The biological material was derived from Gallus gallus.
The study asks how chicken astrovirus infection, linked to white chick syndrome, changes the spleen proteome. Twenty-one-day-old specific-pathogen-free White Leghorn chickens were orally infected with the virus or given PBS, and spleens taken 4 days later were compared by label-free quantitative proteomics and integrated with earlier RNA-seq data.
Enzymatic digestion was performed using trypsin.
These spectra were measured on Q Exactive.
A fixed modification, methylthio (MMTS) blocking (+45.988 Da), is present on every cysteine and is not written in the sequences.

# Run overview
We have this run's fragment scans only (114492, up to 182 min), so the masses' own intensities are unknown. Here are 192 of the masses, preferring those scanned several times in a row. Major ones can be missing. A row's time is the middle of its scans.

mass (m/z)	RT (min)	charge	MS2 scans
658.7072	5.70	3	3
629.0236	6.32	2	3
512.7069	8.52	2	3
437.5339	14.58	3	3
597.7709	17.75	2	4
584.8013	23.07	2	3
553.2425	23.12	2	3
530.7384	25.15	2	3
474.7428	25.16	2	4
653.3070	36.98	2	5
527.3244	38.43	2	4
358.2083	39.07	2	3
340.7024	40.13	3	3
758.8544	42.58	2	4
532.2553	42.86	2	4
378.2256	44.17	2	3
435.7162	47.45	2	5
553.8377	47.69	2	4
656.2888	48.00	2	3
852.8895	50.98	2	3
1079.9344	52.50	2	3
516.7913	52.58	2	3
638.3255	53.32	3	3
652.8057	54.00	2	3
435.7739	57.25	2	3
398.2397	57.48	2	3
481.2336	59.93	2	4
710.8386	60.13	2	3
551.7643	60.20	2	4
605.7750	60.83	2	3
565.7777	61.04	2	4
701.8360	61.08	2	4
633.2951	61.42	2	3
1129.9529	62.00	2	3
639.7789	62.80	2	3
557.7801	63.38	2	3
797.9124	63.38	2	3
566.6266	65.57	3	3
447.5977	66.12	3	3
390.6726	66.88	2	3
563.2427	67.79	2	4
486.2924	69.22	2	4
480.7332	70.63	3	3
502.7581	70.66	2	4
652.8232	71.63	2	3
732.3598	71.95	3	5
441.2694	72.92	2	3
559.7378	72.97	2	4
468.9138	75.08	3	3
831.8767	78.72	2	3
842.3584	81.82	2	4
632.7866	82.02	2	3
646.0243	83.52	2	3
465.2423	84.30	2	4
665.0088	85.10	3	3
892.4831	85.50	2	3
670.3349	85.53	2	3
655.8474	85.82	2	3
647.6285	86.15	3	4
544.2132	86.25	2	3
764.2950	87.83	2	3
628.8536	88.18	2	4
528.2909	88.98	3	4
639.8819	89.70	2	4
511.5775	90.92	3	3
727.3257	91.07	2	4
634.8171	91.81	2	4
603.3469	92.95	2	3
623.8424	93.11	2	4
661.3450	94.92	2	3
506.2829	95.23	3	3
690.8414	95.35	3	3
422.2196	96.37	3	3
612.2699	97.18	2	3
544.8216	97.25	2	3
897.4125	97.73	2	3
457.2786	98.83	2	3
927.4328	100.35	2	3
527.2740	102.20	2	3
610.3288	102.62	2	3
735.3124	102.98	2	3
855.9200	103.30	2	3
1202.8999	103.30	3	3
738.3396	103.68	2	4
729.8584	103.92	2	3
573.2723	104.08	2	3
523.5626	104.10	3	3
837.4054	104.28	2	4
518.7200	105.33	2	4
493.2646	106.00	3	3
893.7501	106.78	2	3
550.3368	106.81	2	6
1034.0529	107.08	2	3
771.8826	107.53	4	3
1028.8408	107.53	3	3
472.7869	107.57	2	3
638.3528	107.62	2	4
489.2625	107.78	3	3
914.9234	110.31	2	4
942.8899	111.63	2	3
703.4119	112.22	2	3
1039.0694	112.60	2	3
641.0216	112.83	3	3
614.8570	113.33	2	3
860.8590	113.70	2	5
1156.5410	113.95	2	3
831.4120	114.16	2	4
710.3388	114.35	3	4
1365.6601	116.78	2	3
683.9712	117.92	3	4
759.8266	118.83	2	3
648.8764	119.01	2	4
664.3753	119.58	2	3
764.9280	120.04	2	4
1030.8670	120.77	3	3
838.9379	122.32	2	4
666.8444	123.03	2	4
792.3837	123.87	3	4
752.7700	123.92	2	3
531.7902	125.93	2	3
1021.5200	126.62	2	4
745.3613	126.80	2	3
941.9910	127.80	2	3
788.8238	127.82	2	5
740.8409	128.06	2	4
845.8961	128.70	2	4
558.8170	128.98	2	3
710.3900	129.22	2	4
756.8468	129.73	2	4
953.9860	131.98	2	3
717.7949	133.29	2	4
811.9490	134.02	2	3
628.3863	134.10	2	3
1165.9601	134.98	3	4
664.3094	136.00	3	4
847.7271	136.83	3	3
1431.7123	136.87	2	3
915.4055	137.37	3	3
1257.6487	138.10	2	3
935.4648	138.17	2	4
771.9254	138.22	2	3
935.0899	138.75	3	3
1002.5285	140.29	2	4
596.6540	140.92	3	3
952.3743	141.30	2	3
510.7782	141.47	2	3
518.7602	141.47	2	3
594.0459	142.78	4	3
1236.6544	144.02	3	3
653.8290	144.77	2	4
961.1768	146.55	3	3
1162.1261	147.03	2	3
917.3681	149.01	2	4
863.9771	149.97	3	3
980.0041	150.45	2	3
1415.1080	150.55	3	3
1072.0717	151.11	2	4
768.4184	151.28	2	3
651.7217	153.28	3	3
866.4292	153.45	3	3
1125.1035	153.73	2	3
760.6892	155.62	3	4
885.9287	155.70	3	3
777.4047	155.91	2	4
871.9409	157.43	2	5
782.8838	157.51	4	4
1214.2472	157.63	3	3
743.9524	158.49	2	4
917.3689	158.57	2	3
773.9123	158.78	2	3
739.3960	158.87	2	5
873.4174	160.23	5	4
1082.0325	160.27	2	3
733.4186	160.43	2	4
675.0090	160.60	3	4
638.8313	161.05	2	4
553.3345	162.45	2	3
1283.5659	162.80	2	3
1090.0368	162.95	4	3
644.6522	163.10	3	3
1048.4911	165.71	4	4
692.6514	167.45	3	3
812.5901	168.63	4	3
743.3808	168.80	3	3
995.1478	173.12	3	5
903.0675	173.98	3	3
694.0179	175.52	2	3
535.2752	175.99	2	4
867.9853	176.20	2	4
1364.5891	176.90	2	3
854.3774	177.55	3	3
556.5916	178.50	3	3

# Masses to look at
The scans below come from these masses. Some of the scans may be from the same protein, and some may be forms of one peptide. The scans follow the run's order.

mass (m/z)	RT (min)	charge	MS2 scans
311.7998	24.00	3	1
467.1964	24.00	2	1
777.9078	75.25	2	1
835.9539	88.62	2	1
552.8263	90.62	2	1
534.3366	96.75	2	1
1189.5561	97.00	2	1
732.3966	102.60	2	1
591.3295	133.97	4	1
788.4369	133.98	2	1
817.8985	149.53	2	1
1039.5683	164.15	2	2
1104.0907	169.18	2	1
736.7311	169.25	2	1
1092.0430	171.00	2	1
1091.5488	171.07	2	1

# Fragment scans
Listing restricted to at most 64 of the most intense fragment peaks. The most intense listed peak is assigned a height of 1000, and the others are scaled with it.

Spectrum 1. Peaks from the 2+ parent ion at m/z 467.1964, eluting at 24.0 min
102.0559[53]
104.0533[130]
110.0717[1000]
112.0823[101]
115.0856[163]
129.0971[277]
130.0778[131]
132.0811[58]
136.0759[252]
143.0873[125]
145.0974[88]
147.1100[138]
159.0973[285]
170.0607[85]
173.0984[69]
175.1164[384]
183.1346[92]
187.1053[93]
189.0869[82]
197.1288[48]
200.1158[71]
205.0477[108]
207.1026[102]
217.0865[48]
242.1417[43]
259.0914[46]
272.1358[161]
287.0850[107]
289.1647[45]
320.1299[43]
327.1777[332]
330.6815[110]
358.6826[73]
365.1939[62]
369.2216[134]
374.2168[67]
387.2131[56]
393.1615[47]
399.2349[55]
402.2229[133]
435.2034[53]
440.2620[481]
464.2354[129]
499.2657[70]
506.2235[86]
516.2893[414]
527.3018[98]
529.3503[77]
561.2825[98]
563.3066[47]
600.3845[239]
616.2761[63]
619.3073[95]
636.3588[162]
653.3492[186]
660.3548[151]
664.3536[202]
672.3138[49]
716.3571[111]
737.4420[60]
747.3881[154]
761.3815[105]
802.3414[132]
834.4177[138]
Proposed peptide: MCHNINR - high, 98%
Source protein: GMP synthase [glutamine-hydrolyzing] (GMPS, F1NAQ8)
Fragment matches:
175.1164  y1 +R
289.1647  y2 +N
516.2893  y4 +NI
653.3492  y5 +H
327.1777  y5 2+
802.3414  y6 +C
272.1358  y2-NH3
499.2657  y4-NH3
393.1615  y6-NH3 2+
365.1939  internal HNI
104.0533  imm(M)
110.0717  imm(H)
Probable second peptide in the scan: VSSPVTSEK (2+, m/z 467.25): y4 464.2354, y5 563.3066, y6 660.3548, y7 747.3881, y8 834.4177

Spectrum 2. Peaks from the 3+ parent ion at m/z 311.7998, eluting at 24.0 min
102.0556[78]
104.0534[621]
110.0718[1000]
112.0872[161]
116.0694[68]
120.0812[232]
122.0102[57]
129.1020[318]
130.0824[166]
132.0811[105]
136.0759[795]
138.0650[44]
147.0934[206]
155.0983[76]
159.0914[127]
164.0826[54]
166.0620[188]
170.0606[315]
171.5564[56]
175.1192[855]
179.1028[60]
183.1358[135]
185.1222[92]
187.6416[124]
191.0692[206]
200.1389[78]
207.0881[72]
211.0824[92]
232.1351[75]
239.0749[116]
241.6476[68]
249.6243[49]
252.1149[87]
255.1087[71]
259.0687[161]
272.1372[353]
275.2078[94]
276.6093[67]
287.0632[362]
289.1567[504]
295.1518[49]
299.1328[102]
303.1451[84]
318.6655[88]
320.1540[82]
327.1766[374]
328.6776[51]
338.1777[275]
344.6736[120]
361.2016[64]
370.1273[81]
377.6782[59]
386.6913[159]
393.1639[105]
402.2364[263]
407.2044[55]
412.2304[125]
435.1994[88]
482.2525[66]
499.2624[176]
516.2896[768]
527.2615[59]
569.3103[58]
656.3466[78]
Same neutral mass as scan 1, in a different charge state and at about the same time. Shared peaks include that scan's y1, y2, y4 and y5 2+.
Proposed peptide: MCHNINR - fairly high, 90%
Source protein: GMP synthase [glutamine-hydrolyzing] (GMPS, F1NAQ8)
Fragment matches:
175.1192  y1 +R
289.1567  y2 +N
516.2896  y4 +NI
327.1766  y5 2+ +H
272.1372  y2-NH3
499.2624  y4-NH3
318.6655  y5-NH3 2+
393.1639  y6-NH3 2+
259.0687  internal CH-CO
287.0632  internal CH
104.0534  imm(M)
110.0718  imm(H)
112.0872  imm(R-NH3)

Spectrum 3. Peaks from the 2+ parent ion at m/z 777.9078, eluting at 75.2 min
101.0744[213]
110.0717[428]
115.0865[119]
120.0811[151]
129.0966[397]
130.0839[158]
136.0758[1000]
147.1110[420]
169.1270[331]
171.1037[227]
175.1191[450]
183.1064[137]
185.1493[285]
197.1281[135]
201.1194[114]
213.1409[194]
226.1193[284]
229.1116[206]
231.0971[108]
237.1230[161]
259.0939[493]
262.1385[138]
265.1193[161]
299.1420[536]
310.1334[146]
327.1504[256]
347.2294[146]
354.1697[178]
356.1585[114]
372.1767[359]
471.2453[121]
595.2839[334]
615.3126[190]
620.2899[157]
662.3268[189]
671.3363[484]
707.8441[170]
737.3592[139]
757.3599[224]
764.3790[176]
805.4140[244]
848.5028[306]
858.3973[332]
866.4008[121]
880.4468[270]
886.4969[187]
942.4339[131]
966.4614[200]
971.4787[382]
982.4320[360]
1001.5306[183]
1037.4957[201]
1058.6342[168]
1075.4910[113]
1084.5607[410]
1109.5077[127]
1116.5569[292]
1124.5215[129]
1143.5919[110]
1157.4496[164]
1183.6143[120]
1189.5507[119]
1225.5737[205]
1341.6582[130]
Proposed peptide: EELVLLTHGDSVDK - high, 99%
Source protein: GMP synthase [glutamine-hydrolyzing] (GMPS, F1NAQ8)
Fragment matches:
147.1110  y1 +K
262.1385  y2 +D
620.2899  y6
757.3599  y7 +H
858.3973  y8 +T
971.4787  y9 +L
1084.5607  y10 +L
1183.6143  y11 +V
259.0939  b2 +EE
372.1767  b3 +L
471.2453  b4 +V
130.0839  y1-NH3
354.1697  b3-H2O
231.0971  a2
110.0717  imm(H)

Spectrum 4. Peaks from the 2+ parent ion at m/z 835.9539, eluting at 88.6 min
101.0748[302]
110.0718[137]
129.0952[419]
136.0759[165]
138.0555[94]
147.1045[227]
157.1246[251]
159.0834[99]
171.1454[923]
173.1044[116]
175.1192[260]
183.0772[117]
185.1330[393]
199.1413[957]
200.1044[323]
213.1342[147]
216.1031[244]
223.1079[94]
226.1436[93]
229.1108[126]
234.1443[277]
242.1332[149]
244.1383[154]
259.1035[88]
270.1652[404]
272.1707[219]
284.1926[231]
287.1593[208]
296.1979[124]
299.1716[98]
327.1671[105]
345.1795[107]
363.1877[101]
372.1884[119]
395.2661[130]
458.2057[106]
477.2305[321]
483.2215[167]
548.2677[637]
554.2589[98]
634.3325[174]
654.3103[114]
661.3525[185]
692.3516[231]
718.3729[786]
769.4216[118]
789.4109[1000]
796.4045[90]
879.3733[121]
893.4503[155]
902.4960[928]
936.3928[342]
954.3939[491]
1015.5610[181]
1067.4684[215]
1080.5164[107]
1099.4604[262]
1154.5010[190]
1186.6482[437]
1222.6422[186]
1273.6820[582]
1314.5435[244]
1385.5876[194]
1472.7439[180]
Proposed peptide: VVAQSGNIIAGIANESK - high, 99%
Source protein: GMP synthase [glutamine-hydrolyzing] (GMPS, F1NAQ8)
Fragment matches:
234.1443  y2 +SK
363.1877  y3 +E
477.2305  y4 +N
548.2677  y5 +A
661.3525  y6 +I
718.3729  y7 +G
789.4109  y8 +A
902.4960  y9 +I
1186.6482  y12 +GNI
1273.6820  y13 +S
199.1413  b2 +VV
769.4216  b8
345.1795  y3-H2O
200.1044  internal AQ
259.1035  internal SGN
299.1716  internal VAQ
372.1884  internal SGNI

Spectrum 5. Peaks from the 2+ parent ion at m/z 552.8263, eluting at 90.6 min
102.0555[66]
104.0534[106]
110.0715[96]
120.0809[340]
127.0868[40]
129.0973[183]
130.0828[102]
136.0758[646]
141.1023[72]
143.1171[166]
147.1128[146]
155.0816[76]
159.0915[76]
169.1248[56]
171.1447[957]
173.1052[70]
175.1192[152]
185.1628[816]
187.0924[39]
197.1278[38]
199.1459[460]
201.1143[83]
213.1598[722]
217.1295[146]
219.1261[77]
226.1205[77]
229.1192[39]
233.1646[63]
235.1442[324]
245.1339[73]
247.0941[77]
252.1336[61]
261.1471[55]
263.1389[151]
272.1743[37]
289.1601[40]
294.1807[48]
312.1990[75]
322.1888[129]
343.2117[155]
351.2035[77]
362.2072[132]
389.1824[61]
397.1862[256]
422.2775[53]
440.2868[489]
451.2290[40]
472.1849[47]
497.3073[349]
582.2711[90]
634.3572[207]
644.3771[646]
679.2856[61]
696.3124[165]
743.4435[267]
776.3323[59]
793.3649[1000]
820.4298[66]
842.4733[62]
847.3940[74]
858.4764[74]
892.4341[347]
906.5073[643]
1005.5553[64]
Proposed peptide: VVYVFGPPVK - high, 99%
Source protein: GMP synthase [glutamine-hydrolyzing] (GMPS, F1NAQ8)
Fragment matches:
147.1128  y1 +K
440.2868  y4 +PPV
497.3073  y5 +G
644.3771  y6 +F
743.4435  y7 +V
906.5073  y8 +Y
199.1459  b2 +VV
362.2072  b3 +Y
422.2775  y4-H2O
252.1336  internal GPP
294.1807  internal PPV
351.2035  internal GPPV
120.0809  imm(F)
136.0758  imm(Y)
Probable second peptide in the scan: VIVPNMEFR (2+, m/z 552.80): y1 175.1192, b2 213.1598, y2 322.1888, y3 451.2290, y4 582.2711, y5 696.3124, y6 793.3649, y7 892.4341

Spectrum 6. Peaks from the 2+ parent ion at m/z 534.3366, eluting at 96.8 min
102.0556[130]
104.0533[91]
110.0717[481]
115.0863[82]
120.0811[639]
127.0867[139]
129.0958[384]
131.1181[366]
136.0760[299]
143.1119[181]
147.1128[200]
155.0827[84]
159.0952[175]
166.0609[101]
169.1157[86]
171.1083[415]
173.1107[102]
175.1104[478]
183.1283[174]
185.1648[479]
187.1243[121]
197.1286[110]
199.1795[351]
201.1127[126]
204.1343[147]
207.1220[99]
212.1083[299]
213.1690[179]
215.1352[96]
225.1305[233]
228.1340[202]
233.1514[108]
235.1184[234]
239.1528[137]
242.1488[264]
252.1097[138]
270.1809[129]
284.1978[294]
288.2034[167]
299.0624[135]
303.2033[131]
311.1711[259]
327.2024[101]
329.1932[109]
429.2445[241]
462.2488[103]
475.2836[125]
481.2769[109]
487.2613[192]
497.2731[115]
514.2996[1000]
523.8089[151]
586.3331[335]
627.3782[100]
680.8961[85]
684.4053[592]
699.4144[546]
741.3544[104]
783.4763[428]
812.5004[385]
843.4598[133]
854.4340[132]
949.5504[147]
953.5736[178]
Proposed peptide: no confident match
Seems to contain ions of: IGIVGLPNVGK (2+, m/z 533.84): y1 147.1128, y2 204.1343, b3 284.1978, y3 303.2033, y5 514.2996, y6 627.3782, y7 684.4053, y8 783.4763, y10 953.5736

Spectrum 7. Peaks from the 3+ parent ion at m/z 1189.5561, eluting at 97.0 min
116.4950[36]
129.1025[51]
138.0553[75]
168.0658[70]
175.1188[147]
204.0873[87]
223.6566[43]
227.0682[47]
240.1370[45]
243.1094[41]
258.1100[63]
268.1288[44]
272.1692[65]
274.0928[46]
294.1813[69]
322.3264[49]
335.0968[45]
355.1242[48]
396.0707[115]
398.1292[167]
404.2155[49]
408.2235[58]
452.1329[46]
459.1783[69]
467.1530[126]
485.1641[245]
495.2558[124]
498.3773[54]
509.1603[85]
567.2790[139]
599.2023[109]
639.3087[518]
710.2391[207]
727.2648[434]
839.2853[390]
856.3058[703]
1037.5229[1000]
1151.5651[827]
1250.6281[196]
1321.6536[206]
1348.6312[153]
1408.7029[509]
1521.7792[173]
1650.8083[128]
Proposed peptide: unknown

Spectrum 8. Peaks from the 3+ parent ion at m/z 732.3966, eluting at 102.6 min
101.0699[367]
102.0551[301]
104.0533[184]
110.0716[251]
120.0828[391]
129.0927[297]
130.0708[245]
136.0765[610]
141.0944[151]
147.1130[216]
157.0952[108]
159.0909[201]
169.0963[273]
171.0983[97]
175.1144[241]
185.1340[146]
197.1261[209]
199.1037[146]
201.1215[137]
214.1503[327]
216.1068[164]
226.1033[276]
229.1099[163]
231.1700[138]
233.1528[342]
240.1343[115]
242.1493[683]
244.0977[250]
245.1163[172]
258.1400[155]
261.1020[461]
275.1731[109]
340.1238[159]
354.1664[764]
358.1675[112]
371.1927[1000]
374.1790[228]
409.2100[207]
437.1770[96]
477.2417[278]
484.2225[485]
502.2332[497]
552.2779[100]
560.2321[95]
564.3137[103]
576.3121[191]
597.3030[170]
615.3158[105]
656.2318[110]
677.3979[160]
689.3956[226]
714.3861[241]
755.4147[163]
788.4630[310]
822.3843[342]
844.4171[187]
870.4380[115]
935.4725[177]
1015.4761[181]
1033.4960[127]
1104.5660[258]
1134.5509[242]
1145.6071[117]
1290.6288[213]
Proposed peptide: no reliable match

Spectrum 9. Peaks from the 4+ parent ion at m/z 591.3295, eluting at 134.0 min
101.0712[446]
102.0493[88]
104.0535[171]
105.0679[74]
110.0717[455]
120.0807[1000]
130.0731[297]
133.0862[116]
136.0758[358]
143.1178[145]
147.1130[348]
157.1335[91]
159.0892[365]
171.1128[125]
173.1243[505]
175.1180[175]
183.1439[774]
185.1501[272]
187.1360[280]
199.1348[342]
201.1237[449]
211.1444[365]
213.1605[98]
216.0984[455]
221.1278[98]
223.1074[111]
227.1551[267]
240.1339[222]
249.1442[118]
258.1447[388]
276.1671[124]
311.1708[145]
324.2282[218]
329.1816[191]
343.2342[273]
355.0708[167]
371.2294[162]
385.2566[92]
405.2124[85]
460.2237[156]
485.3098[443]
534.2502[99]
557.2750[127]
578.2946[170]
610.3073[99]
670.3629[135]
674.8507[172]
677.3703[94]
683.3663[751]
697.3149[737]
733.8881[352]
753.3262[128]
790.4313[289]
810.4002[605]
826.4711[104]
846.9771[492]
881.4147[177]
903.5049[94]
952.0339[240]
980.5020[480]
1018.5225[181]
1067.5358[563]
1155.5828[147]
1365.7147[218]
Proposed peptide: ISQMPIILTPLHFDRDPLQK - high, 99%
Source protein: GMP synthase [glutamine-hydrolyzing] (GMPS, F1NAQ8)
Fragment matches:
147.1130  y1 +K
485.3098  y4 +PLQ
1018.5225  y8
1155.5828  y9 +H
578.2946  y9 2+
1365.7147  y11 +PL
683.3663  y11 2+
733.8881  y12 2+ +T
790.4313  y13 2+ +L
846.9771  y14 2+ +I
903.5049  y15 2+ +I
952.0339  y16 2+ +P
201.1237  b2 +IS
329.1816  b3 +Q
460.2237  b4 +M
557.2750  b5 +P
670.3629  b6 +I
258.1447  y2-NH3
371.2294  y3-NH3
674.8507  y11-NH3 2+
311.1708  b3-H2O
211.1444  internal PI
216.0984  internal SQ
324.2282  internal PII
101.0712  imm(Q)
104.0535  imm(M)
110.0717  imm(H)
120.0807  imm(F)
Probable second peptide in the scan: ISGLIYEETR (2+, m/z 590.81): y1 175.1180, y2 276.1671, y4 534.2502, y5 697.3149, y6 810.4002, y8 980.5020, y9 1067.5358

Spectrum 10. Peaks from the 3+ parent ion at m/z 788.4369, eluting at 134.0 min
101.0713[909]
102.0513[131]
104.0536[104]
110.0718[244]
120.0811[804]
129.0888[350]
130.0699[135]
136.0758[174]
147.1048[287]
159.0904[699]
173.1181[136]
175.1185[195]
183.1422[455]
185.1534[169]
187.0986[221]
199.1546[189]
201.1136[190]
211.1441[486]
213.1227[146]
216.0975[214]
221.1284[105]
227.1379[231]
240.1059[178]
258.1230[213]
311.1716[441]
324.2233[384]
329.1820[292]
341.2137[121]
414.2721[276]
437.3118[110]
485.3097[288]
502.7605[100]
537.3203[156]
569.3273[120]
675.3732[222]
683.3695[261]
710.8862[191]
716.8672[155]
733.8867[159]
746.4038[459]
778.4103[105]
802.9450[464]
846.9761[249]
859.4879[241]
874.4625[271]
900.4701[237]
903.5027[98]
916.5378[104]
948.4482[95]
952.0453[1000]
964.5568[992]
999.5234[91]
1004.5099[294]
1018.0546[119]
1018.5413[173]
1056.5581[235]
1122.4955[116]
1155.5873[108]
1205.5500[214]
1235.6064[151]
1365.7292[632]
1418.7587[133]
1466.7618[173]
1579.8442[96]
Proposed peptide: ISQMPIILTPLHFDRDPLQK with an M+1 precursor - high, 99%
Source protein: GMP synthase [glutamine-hydrolyzing] (GMPS, F1NAQ8)
Fragment matches:
485.3097  y4
1018.5413  y8
1155.5873  y9 +H
1365.7292  y11 +PL
683.3695  y11 2+
1466.7618  y12 +T
733.8867  y12 2+
1579.8442  y13 +L
846.9761  y14 2+ +I
903.5027  y15 2+ +I
952.0453  y16 2+ +P
329.1820  b3 +ISQ
311.1716  b3-H2O
437.3118  internal PIIL
101.0713  imm(Q)
104.0536  imm(M)
110.0718  imm(H)
120.0811  imm(F)

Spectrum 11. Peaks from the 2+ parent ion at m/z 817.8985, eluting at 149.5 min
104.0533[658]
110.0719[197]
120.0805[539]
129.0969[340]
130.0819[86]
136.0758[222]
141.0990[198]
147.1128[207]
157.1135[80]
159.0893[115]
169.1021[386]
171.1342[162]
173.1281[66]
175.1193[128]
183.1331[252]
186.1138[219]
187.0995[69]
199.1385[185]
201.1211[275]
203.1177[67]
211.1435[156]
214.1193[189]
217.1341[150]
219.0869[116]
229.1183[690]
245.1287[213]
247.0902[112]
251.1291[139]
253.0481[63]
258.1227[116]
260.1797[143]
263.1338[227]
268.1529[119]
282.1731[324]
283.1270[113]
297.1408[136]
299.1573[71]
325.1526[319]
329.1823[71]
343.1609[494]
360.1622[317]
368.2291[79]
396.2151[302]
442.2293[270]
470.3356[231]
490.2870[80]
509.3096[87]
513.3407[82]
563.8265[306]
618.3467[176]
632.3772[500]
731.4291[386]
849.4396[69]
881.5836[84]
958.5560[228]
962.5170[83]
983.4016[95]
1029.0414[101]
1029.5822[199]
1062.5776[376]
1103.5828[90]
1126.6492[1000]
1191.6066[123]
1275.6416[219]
Proposed peptide: IDMCPANILQETLK - high, 99%
Source protein: GTP-binding protein 1 (GTPBP1, A0A8V0YNM9)
Fragment matches:
147.1128  y1 +K
490.2870  y4 +ETL
618.3467  y5 +Q
731.4291  y6 +L
958.5560  y8 +NI
1126.6492  y10 +PA
563.8265  y10 2+
1275.6416  y11 +C
229.1183  b2 +ID
360.1622  b3 +M
201.1211  a2
509.3096  internal PANIL
104.0533  imm(M)

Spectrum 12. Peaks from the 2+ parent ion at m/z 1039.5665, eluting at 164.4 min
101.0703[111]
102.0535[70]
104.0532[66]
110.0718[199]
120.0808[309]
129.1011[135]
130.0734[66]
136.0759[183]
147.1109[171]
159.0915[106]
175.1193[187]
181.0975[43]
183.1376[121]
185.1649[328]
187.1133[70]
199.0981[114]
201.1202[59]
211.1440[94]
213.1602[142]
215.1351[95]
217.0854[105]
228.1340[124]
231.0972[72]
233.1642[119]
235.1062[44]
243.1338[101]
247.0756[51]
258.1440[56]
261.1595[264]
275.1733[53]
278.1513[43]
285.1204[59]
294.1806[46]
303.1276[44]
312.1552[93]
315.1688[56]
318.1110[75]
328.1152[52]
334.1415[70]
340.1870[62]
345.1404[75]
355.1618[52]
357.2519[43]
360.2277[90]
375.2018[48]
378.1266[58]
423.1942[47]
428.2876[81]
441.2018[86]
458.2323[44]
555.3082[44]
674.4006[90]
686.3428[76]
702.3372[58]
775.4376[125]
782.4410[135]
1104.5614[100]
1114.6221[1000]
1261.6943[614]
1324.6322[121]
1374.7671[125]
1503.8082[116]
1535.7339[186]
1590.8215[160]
Proposed peptide: LFVQSEIFPLETPAFAIR - high, 99%
Source protein: GMP synthase [glutamine-hydrolyzing] (GMPS, F1NAQ8)
Fragment matches:
175.1193  y1 +R
674.4006  y6
775.4376  y7 +T
1114.6221  y10 +PLE
1261.6943  y11 +F
1374.7671  y12 +I
1503.8082  y13 +E
1590.8215  y14 +S
261.1595  b2 +LF
360.2277  b3 +V
686.3428  b6-H2O
233.1642  a2
211.1440  internal PL
228.1340  internal VQ
231.0972  internal ET
243.1338  internal EI
340.1870  internal PLE
345.1404  internal QSE
375.2018  internal FVQ
101.0703  imm(Q)
102.0535  imm(E)
120.0808  imm(F)

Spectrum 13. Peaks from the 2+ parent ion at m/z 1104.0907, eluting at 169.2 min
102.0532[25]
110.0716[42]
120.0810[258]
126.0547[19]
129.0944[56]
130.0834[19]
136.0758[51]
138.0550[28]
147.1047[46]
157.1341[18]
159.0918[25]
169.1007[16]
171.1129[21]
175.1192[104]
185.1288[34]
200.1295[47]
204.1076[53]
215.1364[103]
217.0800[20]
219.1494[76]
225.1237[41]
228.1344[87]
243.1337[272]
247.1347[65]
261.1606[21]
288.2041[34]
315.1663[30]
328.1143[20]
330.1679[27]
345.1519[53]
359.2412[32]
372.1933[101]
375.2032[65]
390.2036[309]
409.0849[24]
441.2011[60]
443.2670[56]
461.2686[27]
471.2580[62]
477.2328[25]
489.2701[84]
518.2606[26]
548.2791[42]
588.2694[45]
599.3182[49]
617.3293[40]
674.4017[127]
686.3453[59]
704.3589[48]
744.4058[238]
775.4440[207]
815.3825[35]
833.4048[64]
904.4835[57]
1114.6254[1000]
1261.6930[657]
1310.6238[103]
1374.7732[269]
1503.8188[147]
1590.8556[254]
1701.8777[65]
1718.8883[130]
Relative to scan 12, the neutral mass is about 129.05 Da heavier. Recurring here: that scan's y1, y6, y7, y10, y11, y12, y13 and y14. Moved by the same mass: that scan's b2 to 390.2036 (b3 here), b3 to 489.2701 (b4 here).
Proposed peptide: ELFVQSEIFPLETPAFAIR - high, 99%
Source protein: GMP synthase [glutamine-hydrolyzing] (GMPS, F1NAQ8)
Fragment matches:
175.1192  y1 +R
288.2041  y2 +I
359.2412  y3 +A
674.4017  y6 +PAF
775.4440  y7 +T
904.4835  y8 +E
1114.6254  y10 +PL
1261.6930  y11 +F
1374.7732  y12 +I
1503.8188  y13 +E
1590.8556  y14 +S
1718.8883  y15 +Q
243.1337  b2 +EL
390.2036  b3 +F
489.2701  b4 +V
617.3293  b5 +Q
704.3589  b6 +S
833.4048  b7 +E
1701.8777  b15
225.1237  b2-H2O
372.1933  b3-H2O
471.2580  b4-H2O
599.3182  b5-H2O
686.3453  b6-H2O
815.3825  b7-H2O
102.0532  a1
215.1364  a2
157.1341  internal AI-CO
185.1288  internal AI
217.0800  internal SE
228.1344  internal VQ
261.1606  internal LF
315.1663  internal VQS
330.1679  internal SEI
375.2032  internal FVQ
477.2328  internal SEIF
120.0810  imm(F)

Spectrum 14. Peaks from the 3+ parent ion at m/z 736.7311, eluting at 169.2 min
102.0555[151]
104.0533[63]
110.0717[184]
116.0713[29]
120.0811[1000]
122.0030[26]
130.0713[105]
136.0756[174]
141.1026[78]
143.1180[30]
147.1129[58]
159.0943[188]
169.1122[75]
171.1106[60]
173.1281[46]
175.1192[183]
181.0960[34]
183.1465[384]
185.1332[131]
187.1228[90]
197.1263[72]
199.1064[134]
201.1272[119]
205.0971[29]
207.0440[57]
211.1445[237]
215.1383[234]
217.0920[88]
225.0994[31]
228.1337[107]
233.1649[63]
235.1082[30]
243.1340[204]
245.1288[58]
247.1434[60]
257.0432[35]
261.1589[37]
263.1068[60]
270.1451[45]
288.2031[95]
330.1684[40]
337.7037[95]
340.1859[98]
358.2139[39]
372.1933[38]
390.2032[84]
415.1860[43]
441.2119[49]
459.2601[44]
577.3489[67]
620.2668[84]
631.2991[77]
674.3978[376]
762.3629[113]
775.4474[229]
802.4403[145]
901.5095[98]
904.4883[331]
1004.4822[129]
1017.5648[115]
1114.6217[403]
Proposed peptide: ELFVQSEIFPLETPAFAIR with an M+1 precursor - high, 99%
Source protein: GMP synthase [glutamine-hydrolyzing] (GMPS, F1NAQ8)
Fragment matches:
175.1192  y1 +R
288.2031  y2 +I
577.3489  y5 +AFA
674.3978  y6 +P
337.7037  y6 2+
775.4474  y7 +T
904.4883  y8 +E
1017.5648  y9 +L
1114.6217  y10 +P
243.1340  b2 +EL
390.2032  b3 +F
372.1933  b3-H2O
102.0555  a1
215.1383  a2
181.0960  internal TP-H2O
199.1064  internal TP
211.1445  internal PL
228.1337  internal VQ
233.1649  internal LF-CO
245.1288  internal FP
247.1434  internal FV
261.1589  internal LF
270.1451  internal TPA
330.1684  internal SEI
340.1859  internal PLE
358.2139  internal IFP
120.0811  imm(F)

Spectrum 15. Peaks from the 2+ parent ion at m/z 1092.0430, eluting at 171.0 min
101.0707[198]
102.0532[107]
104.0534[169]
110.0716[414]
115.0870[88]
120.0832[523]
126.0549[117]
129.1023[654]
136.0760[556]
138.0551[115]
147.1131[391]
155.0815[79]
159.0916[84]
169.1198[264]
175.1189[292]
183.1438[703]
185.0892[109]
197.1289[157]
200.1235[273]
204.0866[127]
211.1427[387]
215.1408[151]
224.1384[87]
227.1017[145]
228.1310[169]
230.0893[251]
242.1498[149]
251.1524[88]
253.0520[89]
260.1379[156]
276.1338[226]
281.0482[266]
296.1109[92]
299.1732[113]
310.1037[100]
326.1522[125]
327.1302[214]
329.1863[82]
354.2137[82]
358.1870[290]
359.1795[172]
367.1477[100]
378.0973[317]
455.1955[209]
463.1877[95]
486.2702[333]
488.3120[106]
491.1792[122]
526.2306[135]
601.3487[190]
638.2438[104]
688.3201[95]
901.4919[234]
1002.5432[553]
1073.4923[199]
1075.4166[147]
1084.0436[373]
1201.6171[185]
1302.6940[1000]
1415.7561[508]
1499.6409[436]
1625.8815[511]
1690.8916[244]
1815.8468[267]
Proposed peptide: MCPIFQISNVTGENLDLLK with an M+2 precursor - high, 99%
Source protein: GTP-binding protein 1 (GTPBP1, A0A8V0YNM9)
Fragment matches:
147.1131  y1 +K
488.3120  y4 +DLL
901.4919  y8
1002.5432  y9 +T
1302.6940  y12 +SNV
1415.7561  y13 +I
1690.8916  y15 +FQ
281.0482  b2 +MC
378.0973  b3 +P
491.1792  b4 +I
638.2438  b5 +F
129.1023  y1-H2O
253.0520  a2
463.1877  a4
486.2702  internal PIFQ
101.0707  imm(Q)
102.0532  imm(E)
104.0534  imm(M)
120.0832  imm(F)

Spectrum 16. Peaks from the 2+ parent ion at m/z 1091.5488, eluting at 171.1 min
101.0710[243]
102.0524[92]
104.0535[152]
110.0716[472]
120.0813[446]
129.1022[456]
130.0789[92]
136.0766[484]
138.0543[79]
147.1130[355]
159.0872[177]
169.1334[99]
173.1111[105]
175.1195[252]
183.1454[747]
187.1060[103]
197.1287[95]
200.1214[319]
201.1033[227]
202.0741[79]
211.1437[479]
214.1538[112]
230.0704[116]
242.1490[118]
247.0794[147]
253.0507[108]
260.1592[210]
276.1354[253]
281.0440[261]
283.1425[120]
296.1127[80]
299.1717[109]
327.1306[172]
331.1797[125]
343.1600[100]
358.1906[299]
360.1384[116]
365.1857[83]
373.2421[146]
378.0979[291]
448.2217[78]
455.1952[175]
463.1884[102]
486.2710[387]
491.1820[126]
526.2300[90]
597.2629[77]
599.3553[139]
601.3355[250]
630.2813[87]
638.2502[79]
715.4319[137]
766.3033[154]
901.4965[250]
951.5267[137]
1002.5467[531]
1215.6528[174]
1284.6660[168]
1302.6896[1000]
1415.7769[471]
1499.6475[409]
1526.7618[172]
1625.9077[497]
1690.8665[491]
Proposed peptide: MCPIFQISNVTGENLDLLK with an M+1 precursor - high, 99%
Source protein: GTP-binding protein 1 (GTPBP1, A0A8V0YNM9)
Fragment matches:
147.1130  y1 +K
715.4319  y6
901.4965  y8 +GE
1002.5467  y9 +T
1215.6528  y11 +NV
1302.6896  y12 +S
1415.7769  y13 +I
281.0440  b2 +MC
378.0979  b3 +P
491.1820  b4 +I
638.2502  b5 +F
766.3033  b6 +Q
129.1022  y1-H2O
1284.6660  y12-H2O
253.0507  a2
463.1884  a4
343.1600  internal NLD
360.1384  internal CPI
486.2710  internal PIFQ
599.3553  internal PIFQI
101.0710  imm(Q)
104.0535  imm(M)
120.0813  imm(F)

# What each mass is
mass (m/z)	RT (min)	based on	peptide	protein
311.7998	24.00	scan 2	MCHNINR	GMPS
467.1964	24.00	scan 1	MCHNINR	GMPS
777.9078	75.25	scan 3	EELVLLTHGDSVDK	GMPS
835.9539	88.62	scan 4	VVAQSGNIIAGIANESK	GMPS
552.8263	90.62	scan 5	VVYVFGPPVK	GMPS
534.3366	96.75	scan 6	unlabelled	-
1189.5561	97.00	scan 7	unlabelled	-
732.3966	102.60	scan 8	unlabelled	-
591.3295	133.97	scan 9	ISQMPIILTPLHFDRDPLQK	GMPS
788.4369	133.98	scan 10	ISQMPIILTPLHFDRDPLQK with an M+1 precursor	GMPS
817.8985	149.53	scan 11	IDMCPANILQETLK	GTPBP1
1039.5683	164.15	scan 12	LFVQSEIFPLETPAFAIR	GMPS
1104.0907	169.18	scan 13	ELFVQSEIFPLETPAFAIR	GMPS
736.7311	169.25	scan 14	ELFVQSEIFPLETPAFAIR with an M+1 precursor	GMPS
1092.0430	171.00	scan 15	MCPIFQISNVTGENLDLLK with an M+2 precursor	GTPBP1
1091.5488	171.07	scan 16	MCPIFQISNVTGENLDLLK with an M+1 precursor	GTPBP1

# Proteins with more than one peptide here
- Scans 1, 2, 3, 4, 5, 9, 10, 12, 13 and 14: 7 peptides of GMP synthase [glutamine-hydrolyzing] (GMPS, F1NAQ8). These scans cover residues 113-131, 212-225, 232-248, 619-635 and 674-693 of its 759 residues.
- Scans 11, 15 and 16: 2 peptides of GTP-binding protein 1 (GTPBP1, A0A8V0YNM9). These scans cover residues 310-323 and 359-377 of its 669 residues.